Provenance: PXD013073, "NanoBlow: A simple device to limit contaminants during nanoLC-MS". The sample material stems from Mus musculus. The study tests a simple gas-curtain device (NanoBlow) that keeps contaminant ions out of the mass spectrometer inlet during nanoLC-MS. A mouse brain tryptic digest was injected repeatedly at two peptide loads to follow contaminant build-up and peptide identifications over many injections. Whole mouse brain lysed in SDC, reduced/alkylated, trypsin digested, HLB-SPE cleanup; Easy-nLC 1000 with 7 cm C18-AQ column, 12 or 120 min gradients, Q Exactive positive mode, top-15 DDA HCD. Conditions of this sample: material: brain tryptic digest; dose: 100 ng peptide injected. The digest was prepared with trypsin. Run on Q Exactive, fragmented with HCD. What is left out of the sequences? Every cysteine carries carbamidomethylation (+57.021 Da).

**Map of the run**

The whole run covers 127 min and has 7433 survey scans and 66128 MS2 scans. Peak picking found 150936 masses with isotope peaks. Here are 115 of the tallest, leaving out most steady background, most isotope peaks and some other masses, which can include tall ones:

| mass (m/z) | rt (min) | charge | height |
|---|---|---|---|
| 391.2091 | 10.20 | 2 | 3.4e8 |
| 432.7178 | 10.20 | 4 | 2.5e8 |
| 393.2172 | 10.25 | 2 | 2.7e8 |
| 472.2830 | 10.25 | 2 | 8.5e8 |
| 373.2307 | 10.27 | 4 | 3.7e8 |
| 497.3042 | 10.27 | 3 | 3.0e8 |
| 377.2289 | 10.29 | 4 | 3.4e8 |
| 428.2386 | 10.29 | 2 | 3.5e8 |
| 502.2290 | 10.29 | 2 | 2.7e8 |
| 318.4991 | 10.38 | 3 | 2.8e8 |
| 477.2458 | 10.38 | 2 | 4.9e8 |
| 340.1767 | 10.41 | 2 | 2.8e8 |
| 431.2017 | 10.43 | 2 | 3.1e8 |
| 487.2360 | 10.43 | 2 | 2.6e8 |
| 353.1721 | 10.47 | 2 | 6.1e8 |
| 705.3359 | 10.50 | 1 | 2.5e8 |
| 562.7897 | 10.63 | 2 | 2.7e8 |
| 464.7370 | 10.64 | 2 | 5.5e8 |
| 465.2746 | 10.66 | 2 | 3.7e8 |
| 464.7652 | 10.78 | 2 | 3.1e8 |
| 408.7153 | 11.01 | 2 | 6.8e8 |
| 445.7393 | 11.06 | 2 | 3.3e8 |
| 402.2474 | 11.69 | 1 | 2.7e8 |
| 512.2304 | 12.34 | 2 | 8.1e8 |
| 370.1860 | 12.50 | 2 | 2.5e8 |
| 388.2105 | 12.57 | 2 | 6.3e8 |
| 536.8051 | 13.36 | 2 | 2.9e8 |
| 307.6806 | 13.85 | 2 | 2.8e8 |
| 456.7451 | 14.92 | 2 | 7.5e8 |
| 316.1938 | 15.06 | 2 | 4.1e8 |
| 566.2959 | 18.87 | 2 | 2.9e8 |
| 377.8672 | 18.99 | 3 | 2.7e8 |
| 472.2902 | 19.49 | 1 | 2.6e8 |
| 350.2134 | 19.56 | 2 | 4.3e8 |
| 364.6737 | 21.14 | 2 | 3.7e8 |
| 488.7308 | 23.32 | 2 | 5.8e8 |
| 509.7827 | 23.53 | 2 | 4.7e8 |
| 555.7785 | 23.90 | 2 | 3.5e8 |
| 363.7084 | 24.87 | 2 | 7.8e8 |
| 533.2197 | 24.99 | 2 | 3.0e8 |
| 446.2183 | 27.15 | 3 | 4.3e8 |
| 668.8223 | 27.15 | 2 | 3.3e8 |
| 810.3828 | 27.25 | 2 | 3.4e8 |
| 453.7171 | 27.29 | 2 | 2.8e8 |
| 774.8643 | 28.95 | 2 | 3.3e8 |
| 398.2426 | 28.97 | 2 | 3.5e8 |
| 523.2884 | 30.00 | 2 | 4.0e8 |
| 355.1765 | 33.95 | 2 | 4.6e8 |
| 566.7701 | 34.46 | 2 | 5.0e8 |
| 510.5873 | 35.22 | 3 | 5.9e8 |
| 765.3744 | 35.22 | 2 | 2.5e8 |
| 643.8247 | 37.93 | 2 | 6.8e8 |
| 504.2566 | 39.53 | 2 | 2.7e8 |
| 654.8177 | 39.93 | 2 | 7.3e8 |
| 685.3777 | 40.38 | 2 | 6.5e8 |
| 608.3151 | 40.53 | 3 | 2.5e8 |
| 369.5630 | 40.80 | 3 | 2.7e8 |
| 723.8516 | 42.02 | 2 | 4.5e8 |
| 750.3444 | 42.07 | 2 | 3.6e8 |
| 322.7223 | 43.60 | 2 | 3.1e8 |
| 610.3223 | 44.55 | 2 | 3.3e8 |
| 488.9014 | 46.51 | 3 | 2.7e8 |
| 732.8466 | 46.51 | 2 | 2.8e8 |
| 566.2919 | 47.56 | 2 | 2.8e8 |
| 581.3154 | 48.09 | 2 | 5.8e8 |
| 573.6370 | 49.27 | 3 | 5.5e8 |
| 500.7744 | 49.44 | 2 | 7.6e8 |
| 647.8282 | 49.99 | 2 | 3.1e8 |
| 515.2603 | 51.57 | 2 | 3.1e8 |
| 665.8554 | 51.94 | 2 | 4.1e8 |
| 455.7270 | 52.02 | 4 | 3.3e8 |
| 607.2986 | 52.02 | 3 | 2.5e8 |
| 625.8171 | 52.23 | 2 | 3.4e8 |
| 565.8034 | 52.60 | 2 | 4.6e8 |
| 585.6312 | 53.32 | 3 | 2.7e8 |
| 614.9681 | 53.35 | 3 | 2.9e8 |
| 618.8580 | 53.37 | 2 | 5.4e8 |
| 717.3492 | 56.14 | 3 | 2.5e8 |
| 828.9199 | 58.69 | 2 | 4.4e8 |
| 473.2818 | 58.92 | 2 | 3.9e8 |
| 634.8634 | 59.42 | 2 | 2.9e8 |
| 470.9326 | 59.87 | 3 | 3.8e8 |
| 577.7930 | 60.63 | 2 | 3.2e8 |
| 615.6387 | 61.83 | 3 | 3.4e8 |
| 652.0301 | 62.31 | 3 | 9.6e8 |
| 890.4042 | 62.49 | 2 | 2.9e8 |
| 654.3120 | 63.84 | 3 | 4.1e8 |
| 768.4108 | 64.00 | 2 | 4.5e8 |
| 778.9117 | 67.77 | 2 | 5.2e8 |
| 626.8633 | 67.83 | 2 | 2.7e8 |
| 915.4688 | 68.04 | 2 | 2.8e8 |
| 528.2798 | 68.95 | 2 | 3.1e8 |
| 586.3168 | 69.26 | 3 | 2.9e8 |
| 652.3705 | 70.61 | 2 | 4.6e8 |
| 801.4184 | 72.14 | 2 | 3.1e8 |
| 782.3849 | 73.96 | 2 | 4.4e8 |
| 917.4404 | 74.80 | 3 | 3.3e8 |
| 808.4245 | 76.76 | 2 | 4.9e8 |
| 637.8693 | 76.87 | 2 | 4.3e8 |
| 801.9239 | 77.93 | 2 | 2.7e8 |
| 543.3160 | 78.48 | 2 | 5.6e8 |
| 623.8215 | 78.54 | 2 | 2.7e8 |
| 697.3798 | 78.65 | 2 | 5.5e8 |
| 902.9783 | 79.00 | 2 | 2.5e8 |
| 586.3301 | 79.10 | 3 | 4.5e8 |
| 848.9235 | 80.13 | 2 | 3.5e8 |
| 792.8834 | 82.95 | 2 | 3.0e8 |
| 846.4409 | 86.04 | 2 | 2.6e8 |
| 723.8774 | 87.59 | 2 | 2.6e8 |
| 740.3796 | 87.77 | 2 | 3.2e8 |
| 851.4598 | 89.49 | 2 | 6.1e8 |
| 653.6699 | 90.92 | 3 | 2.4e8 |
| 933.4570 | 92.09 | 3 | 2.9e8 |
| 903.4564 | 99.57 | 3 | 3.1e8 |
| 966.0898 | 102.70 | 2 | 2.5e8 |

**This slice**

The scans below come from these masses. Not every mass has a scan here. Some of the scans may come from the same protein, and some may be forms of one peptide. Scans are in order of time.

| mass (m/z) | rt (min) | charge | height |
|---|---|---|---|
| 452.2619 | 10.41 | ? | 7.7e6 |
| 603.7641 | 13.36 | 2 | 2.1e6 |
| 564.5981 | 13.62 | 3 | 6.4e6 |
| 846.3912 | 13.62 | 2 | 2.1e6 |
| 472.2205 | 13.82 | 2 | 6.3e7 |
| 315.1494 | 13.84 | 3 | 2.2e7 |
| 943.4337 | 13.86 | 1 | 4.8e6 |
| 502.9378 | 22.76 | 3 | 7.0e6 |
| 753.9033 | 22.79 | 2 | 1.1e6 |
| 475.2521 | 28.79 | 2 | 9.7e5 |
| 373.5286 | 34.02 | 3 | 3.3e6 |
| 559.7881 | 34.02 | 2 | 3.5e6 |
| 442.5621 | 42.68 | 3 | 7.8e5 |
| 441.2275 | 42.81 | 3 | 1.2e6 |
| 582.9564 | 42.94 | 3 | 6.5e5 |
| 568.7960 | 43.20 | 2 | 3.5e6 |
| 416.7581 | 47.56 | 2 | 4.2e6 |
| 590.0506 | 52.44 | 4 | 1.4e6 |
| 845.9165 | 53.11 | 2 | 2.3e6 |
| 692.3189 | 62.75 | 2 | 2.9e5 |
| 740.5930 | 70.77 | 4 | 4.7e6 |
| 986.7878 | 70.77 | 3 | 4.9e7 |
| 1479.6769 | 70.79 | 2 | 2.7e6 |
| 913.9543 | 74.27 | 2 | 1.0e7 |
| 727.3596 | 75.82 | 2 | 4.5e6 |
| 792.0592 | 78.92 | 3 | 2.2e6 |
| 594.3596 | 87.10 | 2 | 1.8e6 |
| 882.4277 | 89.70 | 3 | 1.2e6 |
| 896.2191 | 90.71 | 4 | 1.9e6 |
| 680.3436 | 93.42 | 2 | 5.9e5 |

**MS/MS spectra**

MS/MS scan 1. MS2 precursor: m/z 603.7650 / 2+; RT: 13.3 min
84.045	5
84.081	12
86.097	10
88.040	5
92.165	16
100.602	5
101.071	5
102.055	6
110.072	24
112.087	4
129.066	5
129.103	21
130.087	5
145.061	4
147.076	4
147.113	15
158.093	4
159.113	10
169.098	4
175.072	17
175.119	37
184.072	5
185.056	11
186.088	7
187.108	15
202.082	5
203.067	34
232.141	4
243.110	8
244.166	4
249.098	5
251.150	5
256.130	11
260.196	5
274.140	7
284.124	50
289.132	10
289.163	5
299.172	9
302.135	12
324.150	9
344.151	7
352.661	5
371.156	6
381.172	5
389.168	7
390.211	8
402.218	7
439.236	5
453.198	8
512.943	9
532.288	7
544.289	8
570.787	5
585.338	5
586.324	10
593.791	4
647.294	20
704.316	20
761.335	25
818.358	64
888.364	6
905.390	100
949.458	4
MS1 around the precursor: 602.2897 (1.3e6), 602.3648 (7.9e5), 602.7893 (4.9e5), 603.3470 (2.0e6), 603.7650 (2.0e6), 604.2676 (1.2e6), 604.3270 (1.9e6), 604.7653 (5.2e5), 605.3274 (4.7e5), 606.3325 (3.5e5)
Explained peaks: 175.119 y1+ | 289.163 y2+ | 390.211 y3+ | 647.294 y5+ | 704.316 y6+ | 352.661 y6++ | 761.335 y7+ | 381.172 y7++ | 818.358 y8+ | 905.390 y9+ | 453.198 y9++ | 203.067 b2+ | 302.135 b3+ | 389.168 b4+ | 158.093 y1-NH3+ | 344.151 y6-NH3++ | 888.364 y9-NH3+ | 185.056 b2-H2O+ | 284.124 b3-H2O+ | 371.156 b4-H2O+ | 88.040 a1+ | 175.072 a2+ | 274.140 a3+ | 145.061 int(SG) | 159.113 int(SV-CO) | 169.098 int(SV-H2O) | 184.072 int(SGG-H2O) | 187.108 int(SV) | 202.082 int(SGG) | 112.087 immonium R-NH3
Possible identities:
#1 DSVSGGGPCTNR (99%)
Protein: Glutamate receptor ionotropic, NMDA 2B (Grin2b, Q01097)

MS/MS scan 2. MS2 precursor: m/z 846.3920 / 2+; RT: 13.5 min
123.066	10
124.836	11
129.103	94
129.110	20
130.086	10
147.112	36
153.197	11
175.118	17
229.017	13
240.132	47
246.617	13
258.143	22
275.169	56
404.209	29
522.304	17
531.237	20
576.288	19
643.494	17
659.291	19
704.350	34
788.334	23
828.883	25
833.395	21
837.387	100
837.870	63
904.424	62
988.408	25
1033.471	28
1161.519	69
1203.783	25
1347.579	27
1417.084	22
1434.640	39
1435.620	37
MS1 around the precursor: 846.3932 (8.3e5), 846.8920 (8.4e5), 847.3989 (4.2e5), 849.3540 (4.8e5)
Explained peaks: 147.112 y1+ | 275.169 y3+ | 404.209 y4+ | 576.288 y6+ | 704.350 y8+ | 833.395 y9+ | 904.424 y10+ | 1033.471 y11+ | 1161.519 y13+ | 1347.579 y15+ | 1434.640 y16+ | 258.143 b2+ | 531.237 b5+ | 659.291 b7+ | 788.334 b8+ | 988.408 b10+ | 129.103 y1-H2O+ | 130.086 y1-NH3+ | 240.132 b2-H2O+ | 837.387 parent-H2O++ | 837.870 parent-NH3++
Possible identities:
#1 KESGEGAEAEGATAEGAK (99%)
Protein: Myristoylated alanine-rich C-kinase substrate (Marcks, P26645)

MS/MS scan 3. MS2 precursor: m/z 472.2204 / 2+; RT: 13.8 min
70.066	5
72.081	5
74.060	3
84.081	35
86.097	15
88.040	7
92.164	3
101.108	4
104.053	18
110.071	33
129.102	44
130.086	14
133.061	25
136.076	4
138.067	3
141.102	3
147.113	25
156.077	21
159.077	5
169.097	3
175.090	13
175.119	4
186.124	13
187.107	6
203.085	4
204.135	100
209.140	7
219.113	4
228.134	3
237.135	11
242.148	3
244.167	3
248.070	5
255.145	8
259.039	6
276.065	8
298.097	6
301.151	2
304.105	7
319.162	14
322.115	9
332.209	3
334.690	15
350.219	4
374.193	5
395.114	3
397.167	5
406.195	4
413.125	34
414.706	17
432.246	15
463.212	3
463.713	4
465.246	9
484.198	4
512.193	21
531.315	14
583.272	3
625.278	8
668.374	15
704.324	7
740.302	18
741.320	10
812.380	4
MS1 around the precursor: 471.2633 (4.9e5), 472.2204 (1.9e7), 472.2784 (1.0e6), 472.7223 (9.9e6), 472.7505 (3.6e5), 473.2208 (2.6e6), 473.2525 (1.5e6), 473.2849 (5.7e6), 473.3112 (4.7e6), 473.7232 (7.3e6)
Explained peaks: 147.113 y1+ | 204.135 y2+ | 319.162 y3+ | 432.246 y4+ | 531.315 y5+ | 668.374 y6+ | 334.690 y6++ | 414.706 y7++ | 276.065 b2+ | 413.125 b3+ | 512.193 b4+ | 625.278 b5+ | 740.302 b6+ | 129.102 y1-H2O+ | 130.086 y1-NH3+ | 186.124 y2-H2O+ | 187.107 y2-NH3+ | 301.151 y3-H2O+ | 406.195 y7-NH3++ | 395.114 b3-H2O+ | 88.040 a1+ | 248.070 a2+ | 484.198 a4+ | 463.212 parent-H2O++ | 209.140 int(HV-CO) | 237.135 int(HV) | 298.097 int(CH) | 350.219 int(HVI) | 397.167 int(CHV) | 465.246 int(HVID) | 72.081 immonium V | 84.081 immonium K-NH3 | 86.097 immonium L/I | 101.108 immonium K | 110.071 immonium H
Possible identities:
#1 DCHVIDGK (99%)
Protein: Tubulin polymerization-promoting protein (Tppp, Q7TQD2)

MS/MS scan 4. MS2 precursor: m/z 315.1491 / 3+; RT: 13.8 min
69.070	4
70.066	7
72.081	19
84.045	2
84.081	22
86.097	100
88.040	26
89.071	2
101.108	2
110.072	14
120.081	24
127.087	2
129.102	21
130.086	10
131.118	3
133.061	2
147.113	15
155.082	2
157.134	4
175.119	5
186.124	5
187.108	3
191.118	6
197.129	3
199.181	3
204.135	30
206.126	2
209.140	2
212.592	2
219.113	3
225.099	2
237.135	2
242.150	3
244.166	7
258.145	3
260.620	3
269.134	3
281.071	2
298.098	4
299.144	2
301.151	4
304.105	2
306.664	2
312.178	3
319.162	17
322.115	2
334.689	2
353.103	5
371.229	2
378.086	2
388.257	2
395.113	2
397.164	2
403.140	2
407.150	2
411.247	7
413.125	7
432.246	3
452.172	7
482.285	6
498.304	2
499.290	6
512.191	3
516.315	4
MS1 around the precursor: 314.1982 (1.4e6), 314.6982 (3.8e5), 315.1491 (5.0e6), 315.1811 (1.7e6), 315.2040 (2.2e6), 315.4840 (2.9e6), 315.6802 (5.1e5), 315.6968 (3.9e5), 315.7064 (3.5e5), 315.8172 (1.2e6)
The same neutral mass as scan 3, at another charge and at about the same time. Recurring here: scan 3's b3+, b4+, y1+, y2+, y3+, y4+ and y6++.
Explained peaks: 147.113 y1+ | 204.135 y2+ | 319.162 y3+ | 432.246 y4+ | 334.689 y6++ | 413.125 b3+ | 512.191 b4+ | 129.102 y1-H2O+ | 130.086 y1-NH3+ | 186.124 y2-H2O+ | 187.108 y2-NH3+ | 301.151 y3-H2O+ | 395.113 b3-H2O+ | 88.040 a1+ | 209.140 int(HV-CO) | 237.135 int(HV) | 298.098 int(CH) | 397.164 int(CHV) | 72.081 immonium V | 84.081 immonium K-NH3 | 86.097 immonium L/I | 101.108 immonium K | 110.072 immonium H
Possible identities:
#1 DCHVIDGK (99%)
Protein: Tubulin polymerization-promoting protein (Tppp, Q7TQD2)

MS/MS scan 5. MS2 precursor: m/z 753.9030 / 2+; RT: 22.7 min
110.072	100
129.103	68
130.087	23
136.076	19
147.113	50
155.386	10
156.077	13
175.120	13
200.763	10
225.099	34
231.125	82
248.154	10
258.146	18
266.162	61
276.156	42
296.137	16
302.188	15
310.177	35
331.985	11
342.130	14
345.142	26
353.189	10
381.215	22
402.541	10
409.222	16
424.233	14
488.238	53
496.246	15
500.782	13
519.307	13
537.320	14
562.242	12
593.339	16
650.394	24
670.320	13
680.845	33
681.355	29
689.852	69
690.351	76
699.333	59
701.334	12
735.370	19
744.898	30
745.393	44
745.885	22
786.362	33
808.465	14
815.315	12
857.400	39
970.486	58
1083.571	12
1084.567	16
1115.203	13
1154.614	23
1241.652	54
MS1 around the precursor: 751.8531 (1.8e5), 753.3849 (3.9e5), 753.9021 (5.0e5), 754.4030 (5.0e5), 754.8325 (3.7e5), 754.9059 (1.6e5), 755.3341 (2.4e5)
Explained peaks: 147.113 y1+ | 276.156 y2+ | 488.238 y4+ | 699.333 y6+ | 786.362 y7+ | 857.400 y8+ | 970.486 y9+ | 1083.571 y10+ | 1154.614 y11+ | 1241.652 y12+ | 689.852 y13++ | 266.162 b2+ | 353.189 b3+ | 424.233 b4+ | 537.320 b5+ | 650.394 b6+ | 808.465 b8+ | 680.845 b13++ | 129.103 y1-H2O+ | 130.087 y1-NH3+ | 258.146 y2-H2O+ | 248.154 b2-H2O+ | 519.307 b5-H2O+ | 744.898 parent-H2O++ | 745.393 parent-NH3++ | 225.099 int(HS) | 296.137 int(HSA) | 342.130 int(PDE) | 409.222 int(HSAI) | 110.072 immonium H | 690.351 y13++ M+1 | 1084.567 y10+ M+1
Possible identities:
#1 KHSAILASPNPDEK (99%)
Protein: Syntaxin-1A (Stx1a, O35526)

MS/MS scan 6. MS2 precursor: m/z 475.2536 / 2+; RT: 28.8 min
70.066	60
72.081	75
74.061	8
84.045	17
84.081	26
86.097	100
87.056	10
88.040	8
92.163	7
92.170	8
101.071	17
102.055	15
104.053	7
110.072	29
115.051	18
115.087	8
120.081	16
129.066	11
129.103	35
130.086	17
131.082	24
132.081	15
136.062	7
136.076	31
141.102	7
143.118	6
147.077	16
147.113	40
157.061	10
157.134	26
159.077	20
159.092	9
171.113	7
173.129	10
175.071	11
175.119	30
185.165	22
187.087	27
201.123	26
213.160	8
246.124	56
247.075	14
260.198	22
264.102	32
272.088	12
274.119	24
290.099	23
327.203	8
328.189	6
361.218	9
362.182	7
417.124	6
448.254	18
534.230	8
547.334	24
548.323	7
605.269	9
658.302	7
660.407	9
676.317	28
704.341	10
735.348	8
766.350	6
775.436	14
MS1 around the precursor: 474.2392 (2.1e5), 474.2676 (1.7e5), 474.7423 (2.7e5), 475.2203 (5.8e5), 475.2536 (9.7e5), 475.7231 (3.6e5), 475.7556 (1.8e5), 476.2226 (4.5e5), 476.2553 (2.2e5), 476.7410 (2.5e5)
Explained peaks: 175.119 y1+ | 361.218 y3+ | 448.254 y4+ | 660.407 y6+ | 775.436 y7+ | 175.071 b2+ | 290.099 b3+ | 676.317 b7+ | 157.061 b2-H2O+ | 272.088 b3-H2O+ | 658.302 b7-H2O+ | 147.077 a2+ | 328.189 int(DIV) | 72.081 immonium V | 86.097 immonium L/I | 88.040 immonium D
Possible identities:
#1 SSDIVSSVR (99%)
Protein: GTPase-activating protein and VPS9 domain-containing protein 1 (Gapvd1, Q6PAR5)

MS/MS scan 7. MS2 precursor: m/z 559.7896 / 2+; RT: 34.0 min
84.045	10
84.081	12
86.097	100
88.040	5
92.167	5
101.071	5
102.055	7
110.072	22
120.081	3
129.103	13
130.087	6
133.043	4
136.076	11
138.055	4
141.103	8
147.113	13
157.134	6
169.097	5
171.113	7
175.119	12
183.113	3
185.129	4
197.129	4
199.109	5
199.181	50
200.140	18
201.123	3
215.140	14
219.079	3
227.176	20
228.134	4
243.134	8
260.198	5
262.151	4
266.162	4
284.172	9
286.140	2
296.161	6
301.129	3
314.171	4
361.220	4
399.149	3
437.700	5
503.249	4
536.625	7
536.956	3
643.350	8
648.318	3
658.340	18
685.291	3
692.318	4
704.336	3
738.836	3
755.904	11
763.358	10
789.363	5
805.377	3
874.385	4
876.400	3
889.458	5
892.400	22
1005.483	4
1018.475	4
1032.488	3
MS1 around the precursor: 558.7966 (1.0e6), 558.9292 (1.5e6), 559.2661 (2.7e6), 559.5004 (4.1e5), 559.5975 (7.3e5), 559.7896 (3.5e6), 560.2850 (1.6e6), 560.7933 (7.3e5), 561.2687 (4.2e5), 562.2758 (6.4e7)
Explained peaks: 147.113 y1+ | 284.172 y2+ | 692.318 y5+ | 763.358 y6+ | 892.400 y7+ | 1005.483 y8+ | 503.249 y8++ | 227.176 b2+ | 129.103 y1-H2O+ | 130.087 y1-NH3+ | 266.162 y2-H2O+ | 874.385 y7-H2O+ | 437.700 y7-H2O++ | 199.181 a2+ | 215.140 int(LE-CO) | 243.134 int(LE) | 296.161 int(LEA-H2O) | 314.171 int(LEA) | 84.045 immonium E-H2O | 84.081 immonium K-NH3 | 86.097 immonium L/I | 102.055 immonium E | 110.072 immonium H | 120.081 immonium F | 133.043 immonium C(cam)
Possible identities:
#1 LLEACTFHK (99%)
Protein: Serotransferrin (Tf, Q921I1)

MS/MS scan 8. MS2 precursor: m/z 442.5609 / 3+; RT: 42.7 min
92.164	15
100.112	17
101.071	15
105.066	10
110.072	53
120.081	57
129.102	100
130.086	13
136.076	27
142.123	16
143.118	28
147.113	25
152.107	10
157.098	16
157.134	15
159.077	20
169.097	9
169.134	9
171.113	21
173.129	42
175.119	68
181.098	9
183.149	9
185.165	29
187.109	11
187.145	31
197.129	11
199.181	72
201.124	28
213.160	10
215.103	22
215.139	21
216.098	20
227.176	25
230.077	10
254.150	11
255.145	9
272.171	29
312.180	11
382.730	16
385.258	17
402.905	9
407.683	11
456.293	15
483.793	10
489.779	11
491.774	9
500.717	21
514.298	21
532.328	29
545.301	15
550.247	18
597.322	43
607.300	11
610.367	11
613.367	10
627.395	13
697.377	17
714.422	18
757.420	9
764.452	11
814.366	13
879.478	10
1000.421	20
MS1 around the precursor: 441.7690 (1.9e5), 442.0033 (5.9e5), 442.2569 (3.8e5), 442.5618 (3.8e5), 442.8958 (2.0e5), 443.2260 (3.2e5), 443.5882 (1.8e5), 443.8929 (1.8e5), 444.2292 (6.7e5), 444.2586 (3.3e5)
Explained peaks: 175.119 y1+ | 312.180 y2+ | 814.366 y6+ | 407.683 y6++ | 1000.421 y8+ | 500.717 y8++ | 550.247 y9++ | 227.176 b2+ | 199.181 a2+ | 110.072 immonium H
Possible identities:
#1 LLVDADNCLHR (99%)
Protein: Constitutive coactivator of PPAR-gamma-like protein 1 (FAM120A, Q6A0A9)

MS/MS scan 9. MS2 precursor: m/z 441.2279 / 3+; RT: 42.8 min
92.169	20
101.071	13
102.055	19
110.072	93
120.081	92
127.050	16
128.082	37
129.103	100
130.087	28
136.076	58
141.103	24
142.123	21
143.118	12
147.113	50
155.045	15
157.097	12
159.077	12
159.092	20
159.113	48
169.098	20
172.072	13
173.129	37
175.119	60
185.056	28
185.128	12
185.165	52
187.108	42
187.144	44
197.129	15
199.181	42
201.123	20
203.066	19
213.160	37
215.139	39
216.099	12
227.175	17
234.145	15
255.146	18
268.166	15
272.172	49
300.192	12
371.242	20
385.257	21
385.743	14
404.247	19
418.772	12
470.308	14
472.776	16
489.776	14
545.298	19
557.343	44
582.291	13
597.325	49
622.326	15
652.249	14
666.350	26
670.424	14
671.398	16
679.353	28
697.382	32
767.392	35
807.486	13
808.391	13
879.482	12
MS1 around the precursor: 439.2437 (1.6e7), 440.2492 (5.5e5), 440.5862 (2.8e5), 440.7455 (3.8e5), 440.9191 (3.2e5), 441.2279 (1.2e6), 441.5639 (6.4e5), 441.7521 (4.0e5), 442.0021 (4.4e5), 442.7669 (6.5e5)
Explained peaks: 175.119 y1+ | 272.172 y2+ | 371.242 y3+ | 470.308 y4+ | 557.343 y5+ | 670.424 y6+ | 807.486 y7+ | 404.247 y7++ | 472.776 y8++ | 652.249 b5+ | 255.146 y2-NH3+ | 203.066 a2+ | 300.192 int(LSV) | 110.072 immonium H | 120.081 immonium F
Possible identities:
#1 DDFHHLSVVPR (99%)
Protein: Glutamate receptor ionotropic, NMDA 2B (Grin2b, Q01097)

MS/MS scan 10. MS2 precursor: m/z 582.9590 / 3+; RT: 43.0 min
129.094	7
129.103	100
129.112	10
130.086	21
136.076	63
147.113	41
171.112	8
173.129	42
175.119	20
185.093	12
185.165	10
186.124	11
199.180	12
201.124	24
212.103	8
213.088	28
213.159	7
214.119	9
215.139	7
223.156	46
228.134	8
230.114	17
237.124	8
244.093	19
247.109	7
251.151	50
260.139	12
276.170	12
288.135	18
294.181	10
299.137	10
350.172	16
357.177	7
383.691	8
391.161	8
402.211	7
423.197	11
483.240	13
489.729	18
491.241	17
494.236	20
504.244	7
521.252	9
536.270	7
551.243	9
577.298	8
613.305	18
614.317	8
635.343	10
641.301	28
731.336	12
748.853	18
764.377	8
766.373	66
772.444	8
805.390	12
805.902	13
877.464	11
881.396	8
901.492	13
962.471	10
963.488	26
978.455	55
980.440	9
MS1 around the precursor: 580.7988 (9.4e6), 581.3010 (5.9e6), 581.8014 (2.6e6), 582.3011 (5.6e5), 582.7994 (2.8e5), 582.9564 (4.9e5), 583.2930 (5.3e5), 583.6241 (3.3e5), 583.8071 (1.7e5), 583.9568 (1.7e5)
Explained peaks: 147.113 y1+ | 294.181 y2+ | 766.373 y7+ | 383.691 y7++ | 881.396 y8+ | 978.455 y9+ | 489.729 y9++ | 748.853 y14++ | 805.390 y15++ | 251.151 b2+ | 423.197 b4+ | 212.103 b4++ | 494.236 b5+ | 641.301 b6+ | 491.241 b9++ | 129.103 y1-H2O+ | 130.086 y1-NH3+ | 276.170 y2-H2O+ | 223.156 a2+ | 613.305 a6+ | 244.093 int(GDA) | 299.137 int(PNS) | 357.177 int(LGDA) | 391.161 int(GDAF)
Possible identities:
#1 HLGDAFKPDPNSSSFK (99%)
Protein: TNF receptor-associated factor 3 (Traf3, Q60803)

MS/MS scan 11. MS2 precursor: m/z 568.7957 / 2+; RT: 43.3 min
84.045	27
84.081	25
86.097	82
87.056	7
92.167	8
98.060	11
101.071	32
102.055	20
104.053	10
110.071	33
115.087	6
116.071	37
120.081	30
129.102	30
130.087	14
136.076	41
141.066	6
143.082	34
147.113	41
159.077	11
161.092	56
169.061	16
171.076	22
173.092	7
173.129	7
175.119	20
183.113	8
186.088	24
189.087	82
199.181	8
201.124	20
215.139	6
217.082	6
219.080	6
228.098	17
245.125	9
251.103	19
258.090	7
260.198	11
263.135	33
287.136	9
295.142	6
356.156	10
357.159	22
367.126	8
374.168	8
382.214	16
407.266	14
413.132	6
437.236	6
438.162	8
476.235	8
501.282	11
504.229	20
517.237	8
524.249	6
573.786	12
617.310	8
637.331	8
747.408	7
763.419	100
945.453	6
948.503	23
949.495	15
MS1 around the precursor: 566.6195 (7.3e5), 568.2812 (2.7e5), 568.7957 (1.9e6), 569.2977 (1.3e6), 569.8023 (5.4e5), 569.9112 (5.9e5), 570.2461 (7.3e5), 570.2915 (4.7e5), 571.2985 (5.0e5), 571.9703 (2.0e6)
Explained peaks: 147.113 y1+ | 260.198 y2+ | 407.266 y3+ | 763.419 y6+ | 382.214 y6++ | 948.503 y8+ | 189.087 b2+ | 374.168 b4+ | 129.102 y1-H2O+ | 130.087 y1-NH3+ | 171.076 b2-H2O+ | 228.098 b3-H2O+ | 356.156 b4-H2O+ | 161.092 a2+ | 141.066 int(TG-H2O) | 159.077 int(TG) | 186.088 int(GQ) | 258.090 int(PC) | 287.136 int(TGQ) | 357.159 int(PCV) | 504.229 int(PCVF) | 617.310 int(PCVFI) | 84.045 immonium Q-NH3 | 84.081 immonium K-NH3 | 86.097 immonium L/I | 101.071 immonium Q | 120.081 immonium F
Possible identities:
#1 STGQPCVFIK (99%)
Protein: Sodium/potassium-transporting ATPase subunit beta-2 (Atp1b2, P14231)

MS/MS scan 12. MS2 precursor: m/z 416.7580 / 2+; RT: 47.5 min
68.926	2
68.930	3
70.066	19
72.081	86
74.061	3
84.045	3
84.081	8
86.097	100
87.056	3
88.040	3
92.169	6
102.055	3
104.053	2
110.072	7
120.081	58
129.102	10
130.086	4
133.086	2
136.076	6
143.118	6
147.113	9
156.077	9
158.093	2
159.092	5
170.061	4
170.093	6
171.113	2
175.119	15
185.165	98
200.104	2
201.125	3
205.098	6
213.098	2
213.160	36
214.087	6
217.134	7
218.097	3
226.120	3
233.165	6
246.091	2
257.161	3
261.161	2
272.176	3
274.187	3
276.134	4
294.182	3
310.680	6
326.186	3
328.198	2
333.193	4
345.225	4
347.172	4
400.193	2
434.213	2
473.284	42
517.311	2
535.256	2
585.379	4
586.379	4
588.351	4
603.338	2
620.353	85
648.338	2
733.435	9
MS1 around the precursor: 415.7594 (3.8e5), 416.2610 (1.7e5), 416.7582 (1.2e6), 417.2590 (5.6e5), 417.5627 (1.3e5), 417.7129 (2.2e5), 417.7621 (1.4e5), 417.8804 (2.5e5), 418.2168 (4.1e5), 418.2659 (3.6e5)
Explained peaks: 175.119 y1+ | 274.187 y2+ | 345.225 y3+ | 473.284 y5+ | 620.353 y6+ | 310.680 y6++ | 733.435 y7+ | 213.160 b2+ | 158.093 y1-NH3+ | 257.161 y2-NH3+ | 328.198 y3-NH3+ | 185.165 a2+ | 143.118 int(AV-CO) | 171.113 int(AV) | 200.104 int(GAA) | 205.098 int(FG) | 233.165 int(LF-CO) | 261.161 int(LF) | 276.134 int(FGA) | 347.172 int(FGAA) | 72.081 immonium V | 86.097 immonium L/I | 120.081 immonium F
Possible identities:
#1 VLFGAAVR (95%)
Protein: Pre-rRNA-processing protein TSR2 homolog (Tsr2, Q8C8T8)

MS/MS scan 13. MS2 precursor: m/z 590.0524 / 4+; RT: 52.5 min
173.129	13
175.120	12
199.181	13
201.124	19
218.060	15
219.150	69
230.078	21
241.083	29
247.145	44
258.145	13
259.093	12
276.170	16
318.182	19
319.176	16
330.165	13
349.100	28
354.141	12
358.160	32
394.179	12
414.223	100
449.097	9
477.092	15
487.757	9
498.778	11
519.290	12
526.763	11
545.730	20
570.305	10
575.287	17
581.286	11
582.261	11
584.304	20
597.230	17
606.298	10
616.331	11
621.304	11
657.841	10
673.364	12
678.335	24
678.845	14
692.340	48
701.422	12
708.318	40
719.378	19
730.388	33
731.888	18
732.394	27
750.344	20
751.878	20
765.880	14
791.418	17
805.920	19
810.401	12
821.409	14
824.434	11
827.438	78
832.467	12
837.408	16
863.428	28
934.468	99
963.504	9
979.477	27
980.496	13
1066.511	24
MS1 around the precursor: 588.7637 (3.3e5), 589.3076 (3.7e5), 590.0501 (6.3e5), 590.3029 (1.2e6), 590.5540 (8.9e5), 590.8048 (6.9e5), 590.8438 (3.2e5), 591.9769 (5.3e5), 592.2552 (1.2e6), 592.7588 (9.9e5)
Explained peaks: 175.120 y1+ | 319.176 y3+ | 519.290 y5+ | 616.331 y6+ | 673.364 y7+ | 730.388 y8+ | 827.438 y9+ | 414.223 y9++ | 487.757 y10++ | 824.434 y16++ | 354.141 b3+ | 597.230 b6+ | 526.763 b10++ | 575.287 b11++ | 692.340 b13++ | 765.880 b14++ | 581.286 b17+++ | 810.401 y9-NH3+ | 258.145 int(SLG)
Possible identities:
#1 TDHGADIVSRPPHFPGGPSLGSR (99%)
Protein: Microtubule-associated protein (Map4, A0A0G2JG35)

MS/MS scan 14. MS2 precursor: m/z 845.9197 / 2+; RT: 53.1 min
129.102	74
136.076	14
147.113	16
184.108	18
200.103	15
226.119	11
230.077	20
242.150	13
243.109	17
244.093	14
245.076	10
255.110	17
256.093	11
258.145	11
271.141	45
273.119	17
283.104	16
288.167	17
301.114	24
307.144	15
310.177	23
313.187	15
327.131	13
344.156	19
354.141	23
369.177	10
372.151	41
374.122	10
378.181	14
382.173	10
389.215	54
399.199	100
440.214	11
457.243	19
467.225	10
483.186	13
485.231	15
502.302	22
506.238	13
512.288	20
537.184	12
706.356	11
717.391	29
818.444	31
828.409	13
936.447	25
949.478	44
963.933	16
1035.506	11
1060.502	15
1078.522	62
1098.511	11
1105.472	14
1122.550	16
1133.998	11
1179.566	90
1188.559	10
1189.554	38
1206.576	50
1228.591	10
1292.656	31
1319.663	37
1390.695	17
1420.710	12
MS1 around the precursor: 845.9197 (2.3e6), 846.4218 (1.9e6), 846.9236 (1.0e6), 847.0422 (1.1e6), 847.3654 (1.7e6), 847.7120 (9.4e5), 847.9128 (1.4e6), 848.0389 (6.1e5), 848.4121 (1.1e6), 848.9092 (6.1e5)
Explained peaks: 147.113 y1+ | 389.215 y3+ | 502.302 y4+ | 717.391 y6+ | 818.444 y7+ | 949.478 y8+ | 1078.522 y9+ | 1206.576 y10+ | 1319.663 y11+ | 1390.695 y12+ | 230.077 b3+ | 301.114 b4+ | 372.151 b5+ | 485.231 b6+ | 129.102 y1-H2O+ | 258.145 y2-NH3+ | 1060.502 y9-H2O+ | 1188.559 y10-H2O+ | 1189.554 y10-NH3+ | 283.104 b4-H2O+ | 354.141 b5-H2O+ | 467.225 b6-H2O+ | 273.119 a4+ | 344.156 a5+ | 457.243 a6+ | 200.103 int(GAA) | 244.093 int(DGA) | 313.187 int(ALQ)
Possible identities:
#1 GDGAALQEMTSQINQK (90%)
Protein: Pre-rRNA-processing protein TSR2 homolog (Tsr2, Q8C8T8)

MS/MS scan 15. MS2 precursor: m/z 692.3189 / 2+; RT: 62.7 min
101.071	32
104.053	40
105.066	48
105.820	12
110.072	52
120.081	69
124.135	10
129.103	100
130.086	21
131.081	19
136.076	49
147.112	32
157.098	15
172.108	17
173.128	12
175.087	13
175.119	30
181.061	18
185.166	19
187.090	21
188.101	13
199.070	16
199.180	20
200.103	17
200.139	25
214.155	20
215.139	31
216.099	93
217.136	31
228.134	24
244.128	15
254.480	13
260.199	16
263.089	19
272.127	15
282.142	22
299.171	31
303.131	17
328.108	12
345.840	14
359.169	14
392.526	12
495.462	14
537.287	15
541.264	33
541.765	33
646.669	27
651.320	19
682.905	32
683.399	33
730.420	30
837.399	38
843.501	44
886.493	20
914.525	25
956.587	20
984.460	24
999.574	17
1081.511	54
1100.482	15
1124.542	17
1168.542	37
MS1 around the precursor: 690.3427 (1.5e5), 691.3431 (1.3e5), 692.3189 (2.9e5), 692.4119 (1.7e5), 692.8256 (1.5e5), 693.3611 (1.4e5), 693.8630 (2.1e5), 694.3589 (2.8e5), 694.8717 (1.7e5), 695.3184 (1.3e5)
Explained peaks: 175.119 y1+ | 651.320 y5+ | 837.399 y6+ | 984.460 y7+ | 1081.511 y8+ | 541.264 y8++ | 1168.542 y9+ | 216.099 b2+ | 303.131 b3+ | 199.070 b2-NH3+ | 188.101 a2+ | 101.071 immonium Q | 120.081 immonium F | 541.765 y8++ M+1
Possible identities:
#1 SQSPFWQNFSR (90%)
Protein: Rho guanine nucleotide exchange factor 9 (Arhgef9, Q3UTH8)
Probably mixed in: QAVQILQQVTVR/2 at m/z 691.91, with 200.103 b2+ | 299.171 b3+ | 730.420 y6+ | 843.501 y7+ | 956.587 y8+

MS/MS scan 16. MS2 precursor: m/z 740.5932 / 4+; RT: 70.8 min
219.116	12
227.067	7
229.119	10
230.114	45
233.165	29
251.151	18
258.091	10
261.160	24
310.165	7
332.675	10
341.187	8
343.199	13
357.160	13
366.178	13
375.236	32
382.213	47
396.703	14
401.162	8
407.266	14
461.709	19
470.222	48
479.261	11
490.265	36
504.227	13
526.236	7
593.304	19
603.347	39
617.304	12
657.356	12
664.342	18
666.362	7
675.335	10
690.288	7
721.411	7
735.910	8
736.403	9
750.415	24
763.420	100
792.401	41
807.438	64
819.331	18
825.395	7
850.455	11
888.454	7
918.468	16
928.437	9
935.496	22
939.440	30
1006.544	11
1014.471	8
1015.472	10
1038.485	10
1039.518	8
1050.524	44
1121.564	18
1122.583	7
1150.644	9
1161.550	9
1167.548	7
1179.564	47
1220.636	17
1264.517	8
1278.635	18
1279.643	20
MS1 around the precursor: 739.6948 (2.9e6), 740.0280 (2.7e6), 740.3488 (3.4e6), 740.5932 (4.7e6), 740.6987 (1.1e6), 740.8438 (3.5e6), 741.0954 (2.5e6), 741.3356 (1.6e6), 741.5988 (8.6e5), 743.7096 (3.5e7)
Relative to scan 11, the neutral mass is about 1822.77 Da heavier. The peaks in common include that scan's y3+, y6+ and y6++.
Explained peaks: 407.266 y3+ | 666.362 y5+ | 763.420 y6+ | 382.213 y6++ | 1050.524 y9+ | 928.437 y16++ | 1014.471 y18++ | 230.114 b2+ | 343.199 b3+ | 819.331 b8+ | 357.160 int(PCV) | 504.227 int(PCVF)
Possible identities:
#1 TQLGDCSGIGDPTHYGYSTGQ[+0.9840]PCVFIK (85%)
Protein: Sodium/potassium-transporting ATPase subunit beta-2 (Atp1b2, P14231)

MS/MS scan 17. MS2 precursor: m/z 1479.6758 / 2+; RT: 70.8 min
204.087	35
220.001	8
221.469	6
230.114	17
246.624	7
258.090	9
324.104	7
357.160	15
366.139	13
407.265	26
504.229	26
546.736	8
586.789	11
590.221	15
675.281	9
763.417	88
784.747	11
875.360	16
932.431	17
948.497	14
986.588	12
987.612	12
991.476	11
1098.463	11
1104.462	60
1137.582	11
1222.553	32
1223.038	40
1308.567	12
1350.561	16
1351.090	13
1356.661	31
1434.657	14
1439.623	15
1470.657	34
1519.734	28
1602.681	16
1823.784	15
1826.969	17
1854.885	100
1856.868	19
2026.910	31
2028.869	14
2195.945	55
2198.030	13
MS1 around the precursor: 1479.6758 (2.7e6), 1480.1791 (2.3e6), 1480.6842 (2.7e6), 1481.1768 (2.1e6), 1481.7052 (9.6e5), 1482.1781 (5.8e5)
Relative to scan 16, this peptide measures about 1.01 Da lighter. The peaks in common include that scan's b2+, y3+ and y6+.
Explained peaks: 407.265 y3+ | 763.417 y6+ | 948.497 y8+ | 1356.661 y12+ | 1519.734 y13+ | 1854.885 y16+ | 2026.910 y18+ | 1222.553 y22++ | 1308.567 y24++ | 230.114 b2+ | 675.281 b6+ | 1104.462 b11+ | 1439.623 b14+ | 1602.681 b15+ | 2195.945 b21+ | 1098.463 b21++ | 1470.657 parent-H2O++ | 258.090 int(PC) | 357.160 int(PCV) | 504.229 int(PCVF)
Possible identities:
#1 TQLGDCSGIGDPTHYGYSTGQPCVFIK (90%)
Protein: Sodium/potassium-transporting ATPase subunit beta-2 (Atp1b2, P14231)

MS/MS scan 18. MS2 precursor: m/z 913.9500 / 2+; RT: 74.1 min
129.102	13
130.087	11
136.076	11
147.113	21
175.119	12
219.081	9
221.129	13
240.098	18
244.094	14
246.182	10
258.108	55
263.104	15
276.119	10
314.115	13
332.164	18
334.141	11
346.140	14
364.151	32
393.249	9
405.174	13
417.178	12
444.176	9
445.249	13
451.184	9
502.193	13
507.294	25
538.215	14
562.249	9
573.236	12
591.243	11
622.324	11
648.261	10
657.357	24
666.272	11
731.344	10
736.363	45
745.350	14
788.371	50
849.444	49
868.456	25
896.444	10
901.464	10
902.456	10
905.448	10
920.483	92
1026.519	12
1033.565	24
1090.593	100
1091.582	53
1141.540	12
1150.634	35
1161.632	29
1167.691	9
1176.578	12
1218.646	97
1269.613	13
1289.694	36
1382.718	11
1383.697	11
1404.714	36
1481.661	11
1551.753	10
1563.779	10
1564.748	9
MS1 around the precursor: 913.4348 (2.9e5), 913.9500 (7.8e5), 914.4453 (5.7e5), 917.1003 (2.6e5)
Explained peaks: 147.113 y1+ | 246.182 y2+ | 393.249 y3+ | 507.294 y4+ | 622.324 y5+ | 736.363 y6+ | 849.444 y7+ | 920.483 y8+ | 1033.565 y9+ | 1090.593 y10+ | 1161.632 y11+ | 1218.646 y12+ | 1289.694 y13+ | 1404.714 y14+ | 276.119 b3+ | 538.215 b5+ | 666.272 b7+ | 129.102 y1-H2O+ | 130.087 y1-NH3+ | 258.108 b3-H2O+ | 405.174 b4-H2O+ | 591.243 b6-H2O+ | 648.261 b7-H2O+ | 905.448 parent-NH3++ | 244.094 int(DAG) | 263.104 int(FD) | 334.141 int(FDA) | 346.140 int(TFD-H2O) | 364.151 int(TFD) | 451.184 int(STFD)
Possible identities:
#1 SSTFDAGAGIALNDNFVK (99%)
Protein: Glyceraldehyde-3-phosphate dehydrogenase (Gapdh, P16858)

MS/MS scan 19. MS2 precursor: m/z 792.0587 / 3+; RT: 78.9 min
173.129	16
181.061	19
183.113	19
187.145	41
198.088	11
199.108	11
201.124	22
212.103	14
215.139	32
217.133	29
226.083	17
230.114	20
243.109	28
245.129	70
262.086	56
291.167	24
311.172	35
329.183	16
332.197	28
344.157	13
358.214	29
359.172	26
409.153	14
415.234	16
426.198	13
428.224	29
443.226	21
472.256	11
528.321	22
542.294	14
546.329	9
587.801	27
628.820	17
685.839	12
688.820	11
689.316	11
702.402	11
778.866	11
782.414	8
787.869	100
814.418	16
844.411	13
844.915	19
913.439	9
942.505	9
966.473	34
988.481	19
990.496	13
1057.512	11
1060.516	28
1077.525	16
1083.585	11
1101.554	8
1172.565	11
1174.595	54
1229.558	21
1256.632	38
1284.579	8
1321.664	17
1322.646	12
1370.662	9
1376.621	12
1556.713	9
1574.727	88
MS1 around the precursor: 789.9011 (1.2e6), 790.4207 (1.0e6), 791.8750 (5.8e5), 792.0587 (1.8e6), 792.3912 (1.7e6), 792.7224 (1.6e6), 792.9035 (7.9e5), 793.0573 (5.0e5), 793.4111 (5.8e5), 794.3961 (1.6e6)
Explained peaks: 291.167 y3+ | 428.224 y4+ | 814.418 y7+ | 1057.512 y9+ | 1229.558 y11+ | 1376.621 y12+ | 688.820 y12++ | 1574.727 y14+ | 787.869 y14++ | 844.411 y15++ | 966.473 y17++ | 201.124 b2+ | 329.183 b3+ | 443.226 b4+ | 1556.713 y14-H2O+ | 778.866 y14-H2O++ | 183.113 b2-H2O+ | 311.172 b3-H2O+ | 426.198 b4-NH3+ | 782.414 b7-H2O+ | 173.129 a2+ | 415.234 a4+ | 344.157 int(TQN) | 358.214 int(PFI) | 359.172 int(NPF) | 472.256 int(NPFI) | 689.316 y12++ M+1 | 844.915 y15++ M+1
Possible identities:
#1 VTQNPFIPTFGDDQCLLHGSK (99%)
Protein: Glutamate receptor ionotropic, NMDA 2B (Grin2b, Q01097)

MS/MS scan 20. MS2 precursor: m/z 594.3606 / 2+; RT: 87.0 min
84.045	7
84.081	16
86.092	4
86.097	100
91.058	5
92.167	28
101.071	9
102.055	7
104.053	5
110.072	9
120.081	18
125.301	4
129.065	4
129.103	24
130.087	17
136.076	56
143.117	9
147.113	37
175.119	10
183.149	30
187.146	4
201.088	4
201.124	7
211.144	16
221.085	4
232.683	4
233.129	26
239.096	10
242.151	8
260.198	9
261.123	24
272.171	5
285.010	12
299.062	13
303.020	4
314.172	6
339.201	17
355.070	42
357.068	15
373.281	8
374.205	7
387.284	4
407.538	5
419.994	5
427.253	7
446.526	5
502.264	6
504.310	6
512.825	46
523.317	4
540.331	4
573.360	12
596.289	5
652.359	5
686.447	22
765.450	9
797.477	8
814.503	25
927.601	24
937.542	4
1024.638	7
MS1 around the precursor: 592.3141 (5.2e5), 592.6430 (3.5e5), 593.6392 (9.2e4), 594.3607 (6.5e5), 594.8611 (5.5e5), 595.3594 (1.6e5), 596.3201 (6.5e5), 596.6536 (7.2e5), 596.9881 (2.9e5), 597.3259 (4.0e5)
Explained peaks: 147.113 y1+ | 260.198 y2+ | 373.281 y3+ | 573.360 y5+ | 686.447 y6+ | 814.503 y7+ | 927.601 y8+ | 1024.638 y9+ | 512.825 y9++ | 261.123 b2+ | 374.205 b3+ | 502.264 b4+ | 129.103 y1-H2O+ | 130.087 y1-NH3+ | 797.477 y7-NH3+ | 504.310 y9-NH3++ | 233.129 a2+ | 183.149 int(PL-CO) | 201.088 int(AE) | 211.144 int(PL) | 242.151 int(LQ) | 314.172 int(LAE) | 339.201 int(PLQ) | 427.253 int(LAEL) | 84.045 immonium E-H2O | 84.081 immonium K-NH3 | 86.097 immonium L/I | 101.071 immonium Q | 102.055 immonium E | 136.076 immonium Y
Possible identities:
#1 YPLQLAELLK (99%)
Protein: Rho guanine nucleotide exchange factor 9 (Arhgef9, Q3UTH8) (or a close relative)

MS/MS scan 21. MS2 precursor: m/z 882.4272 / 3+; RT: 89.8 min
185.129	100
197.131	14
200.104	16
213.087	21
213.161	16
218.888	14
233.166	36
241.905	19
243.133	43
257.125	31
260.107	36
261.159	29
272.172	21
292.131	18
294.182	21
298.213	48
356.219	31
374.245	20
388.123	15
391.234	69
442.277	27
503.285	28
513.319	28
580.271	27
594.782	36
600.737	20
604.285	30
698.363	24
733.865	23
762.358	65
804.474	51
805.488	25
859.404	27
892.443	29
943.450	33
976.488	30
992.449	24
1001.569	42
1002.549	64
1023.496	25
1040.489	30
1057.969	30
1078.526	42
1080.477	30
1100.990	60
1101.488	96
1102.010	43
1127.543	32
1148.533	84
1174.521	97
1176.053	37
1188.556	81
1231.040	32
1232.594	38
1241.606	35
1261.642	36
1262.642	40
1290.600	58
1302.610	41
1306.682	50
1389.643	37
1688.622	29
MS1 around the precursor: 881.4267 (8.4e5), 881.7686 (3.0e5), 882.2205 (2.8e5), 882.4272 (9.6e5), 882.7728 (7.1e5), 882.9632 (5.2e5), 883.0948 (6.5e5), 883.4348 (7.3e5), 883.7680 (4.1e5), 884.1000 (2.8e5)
Explained peaks: 294.182 y2+ | 391.234 y3+ | 1078.526 y9+ | 1290.600 y11+ | 1100.990 y19++ | 1174.521 y20++ | 185.129 b2+ | 298.213 b3+ | 976.488 b9+ | 762.358 y13-NH3++ | 374.245 int(LLF) | 1101.488 y19++ M+1
Possible identities:
#1 ALLFSNNSQ[+0.9840]ELHPDPFQAEDPFK (30%)
#2 ALLFSN[+0.9840]NSQELHPDPFQAEDPFK (30%)
#3 ALLFSNN[+0.9840]SQELHPDPFQAEDPFK (25%)
Protein: Epidermal growth factor receptor substrate 15-like 1 (Eps15l1, Q60902)

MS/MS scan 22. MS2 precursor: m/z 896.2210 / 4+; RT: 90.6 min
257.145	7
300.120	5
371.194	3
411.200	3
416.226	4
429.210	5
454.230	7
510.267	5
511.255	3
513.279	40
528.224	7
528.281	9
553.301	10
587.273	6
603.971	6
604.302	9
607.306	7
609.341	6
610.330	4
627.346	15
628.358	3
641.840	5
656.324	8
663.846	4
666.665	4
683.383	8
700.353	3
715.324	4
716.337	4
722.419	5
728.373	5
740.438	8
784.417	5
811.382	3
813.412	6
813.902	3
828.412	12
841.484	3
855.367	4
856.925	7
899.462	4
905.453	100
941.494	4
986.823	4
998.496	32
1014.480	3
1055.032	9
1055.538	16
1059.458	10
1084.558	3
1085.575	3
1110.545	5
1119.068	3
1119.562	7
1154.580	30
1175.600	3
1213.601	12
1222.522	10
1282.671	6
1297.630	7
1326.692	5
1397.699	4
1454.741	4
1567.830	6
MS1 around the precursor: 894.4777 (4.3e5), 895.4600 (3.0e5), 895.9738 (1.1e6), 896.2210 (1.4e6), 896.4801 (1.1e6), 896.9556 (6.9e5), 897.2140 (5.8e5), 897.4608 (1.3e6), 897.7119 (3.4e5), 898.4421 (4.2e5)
Explained peaks: 553.301 y5+ | 700.353 y6+ | 828.412 y7+ | 941.494 y8+ | 1282.671 y11+ | 641.840 y11++ | 1397.699 y12+ | 528.281 b5+ | 998.496 b9+ | 1055.538 b10+ | 811.382 y7-NH3+ | 510.267 b5-H2O+ | 511.255 b5-NH3+
Possible identities:
#1 GTKQP[+15.9949]LLEDGFDTIPLMTPLDVNQLQFPPPDK as its M+1 isotope (40%)
#2 GTKQPLLEDGFDTIPLM[+15.9949]TPLDVNQLQFPPPDK as its M+1 isotope (20%)
Protein: Neuronal vesicle trafficking-associated protein 1 (Nsg1, Q62092), if the peptide is right

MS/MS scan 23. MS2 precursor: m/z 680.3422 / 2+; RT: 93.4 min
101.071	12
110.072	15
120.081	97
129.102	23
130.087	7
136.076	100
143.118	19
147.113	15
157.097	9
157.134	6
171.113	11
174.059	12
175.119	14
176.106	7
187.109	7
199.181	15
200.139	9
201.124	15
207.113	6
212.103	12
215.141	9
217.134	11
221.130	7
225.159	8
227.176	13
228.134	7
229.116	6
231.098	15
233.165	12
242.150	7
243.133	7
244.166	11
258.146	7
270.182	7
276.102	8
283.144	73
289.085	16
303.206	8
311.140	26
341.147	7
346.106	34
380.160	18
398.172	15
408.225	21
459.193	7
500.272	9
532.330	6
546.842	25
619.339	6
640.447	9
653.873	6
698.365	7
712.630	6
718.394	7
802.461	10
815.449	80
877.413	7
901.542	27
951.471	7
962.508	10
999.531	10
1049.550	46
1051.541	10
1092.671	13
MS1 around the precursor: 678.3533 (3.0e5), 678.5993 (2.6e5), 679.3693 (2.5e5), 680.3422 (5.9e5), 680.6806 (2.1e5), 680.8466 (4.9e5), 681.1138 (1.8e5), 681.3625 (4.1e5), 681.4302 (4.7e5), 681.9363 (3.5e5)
Explained peaks: 175.119 y1+ | 532.330 y4+ | 718.394 y6+ | 815.449 y7+ | 408.225 y7++ | 962.508 y8+ | 1049.550 y9+ | 311.140 b2+ | 398.172 b3+ | 380.160 b3-H2O+ | 283.144 a2+ | 199.181 int(LL-CO) | 215.141 int(EL-CO) | 227.176 int(LL) | 243.133 int(EL) | 120.081 immonium F | 136.076 immonium Y
Possible identities:
#1 YFSFPGELLMR (99%)
Protein: Excitatory amino acid transporter 1 (Slc1a3, P56564) (or a close relative)

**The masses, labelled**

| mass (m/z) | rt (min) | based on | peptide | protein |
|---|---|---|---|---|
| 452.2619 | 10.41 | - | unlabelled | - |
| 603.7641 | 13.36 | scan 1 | DSVSGGGPCTNR | Grin2b |
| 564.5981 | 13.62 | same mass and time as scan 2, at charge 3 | KESGEGAEAEGATAEGAK | Marcks |
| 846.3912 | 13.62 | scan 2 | KESGEGAEAEGATAEGAK | Marcks |
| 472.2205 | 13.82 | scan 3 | DCHVIDGK | Tppp |
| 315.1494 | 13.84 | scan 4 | DCHVIDGK | Tppp |
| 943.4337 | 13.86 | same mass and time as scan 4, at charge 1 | DCHVIDGK | Tppp |
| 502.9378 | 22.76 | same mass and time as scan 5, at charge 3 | KHSAILASPNPDEK | Stx1a |
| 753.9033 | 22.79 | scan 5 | KHSAILASPNPDEK | Stx1a |
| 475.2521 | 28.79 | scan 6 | SSDIVSSVR | Gapvd1 |
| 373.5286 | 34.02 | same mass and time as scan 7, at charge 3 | LLEACTFHK | Tf |
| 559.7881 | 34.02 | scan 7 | LLEACTFHK | Tf |
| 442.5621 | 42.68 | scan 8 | LLVDADNCLHR | FAM120A |
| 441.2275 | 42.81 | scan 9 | DDFHHLSVVPR | Grin2b |
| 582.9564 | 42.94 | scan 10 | HLGDAFKPDPNSSSFK | Traf3 |
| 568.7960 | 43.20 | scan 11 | STGQPCVFIK | Atp1b2 |
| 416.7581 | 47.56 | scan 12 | VLFGAAVR | Tsr2 |
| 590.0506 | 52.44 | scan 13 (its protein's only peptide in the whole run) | TDHGADIVSRPPHFPGGPSLGSR | Map4 (rests on one peptide) |
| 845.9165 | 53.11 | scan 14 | GDGAALQEMTSQINQK | Tsr2 |
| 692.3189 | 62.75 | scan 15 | SQSPFWQNFSR | Arhgef9 |
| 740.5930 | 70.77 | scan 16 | TQLGDCSGIGDPTHYGYSTGQ[+0.9840]PCVFIK | Atp1b2 |
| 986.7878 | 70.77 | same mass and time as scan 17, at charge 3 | TQLGDCSGIGDPTHYGYSTGQPCVFIK | Atp1b2 |
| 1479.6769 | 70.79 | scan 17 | TQLGDCSGIGDPTHYGYSTGQPCVFIK | Atp1b2 |
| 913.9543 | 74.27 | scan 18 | SSTFDAGAGIALNDNFVK | Gapdh |
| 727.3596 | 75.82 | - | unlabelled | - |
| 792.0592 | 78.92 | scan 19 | VTQNPFIPTFGDDQCLLHGSK | Grin2b |
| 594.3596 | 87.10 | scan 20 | YPLQLAELLK | Arhgef9 (or a close relative) |
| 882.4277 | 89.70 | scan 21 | ALLFSNNSQ[+0.9840]ELHPDPFQAEDPFK (site uncertain) | Eps15l1 |
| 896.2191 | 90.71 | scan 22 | GTKQP[+15.9949]LLEDGFDTIPLMTPLDVNQLQFPPPDK as its M+1 isotope (only a guess) | Nsg1, if the peptide is right |
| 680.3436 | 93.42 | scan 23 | YFSFPGELLMR | Slc1a3 (or a close relative) |

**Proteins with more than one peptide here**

- Scans 1, 9 and 19: 3 peptides of Glutamate receptor ionotropic, NMDA 2B (Grin2b, Q01097). These scans cover residues 57-67, 1165-1176 and 1380-1400 of its 1482 residues.
- Scans 11, 16 and 17: 2 peptides of Sodium/potassium-transporting ATPase subunit beta-2 (Atp1b2, P14231). These scans cover residues 155-181 of its 290 residues.
- Scans 12 and 14: 2 peptides of Pre-rRNA-processing protein TSR2 homolog (Tsr2, Q8C8T8). These scans cover residues 10-17 and 103-118 of its 191 residues.
- Scans 15 and 20: 2 peptides of Rho guanine nucleotide exchange factor 9 (Arhgef9, Q3UTH8). These scans cover residues 249-258 and 500-510 of its 516 residues. 1 of the peptides could also come from a close relative.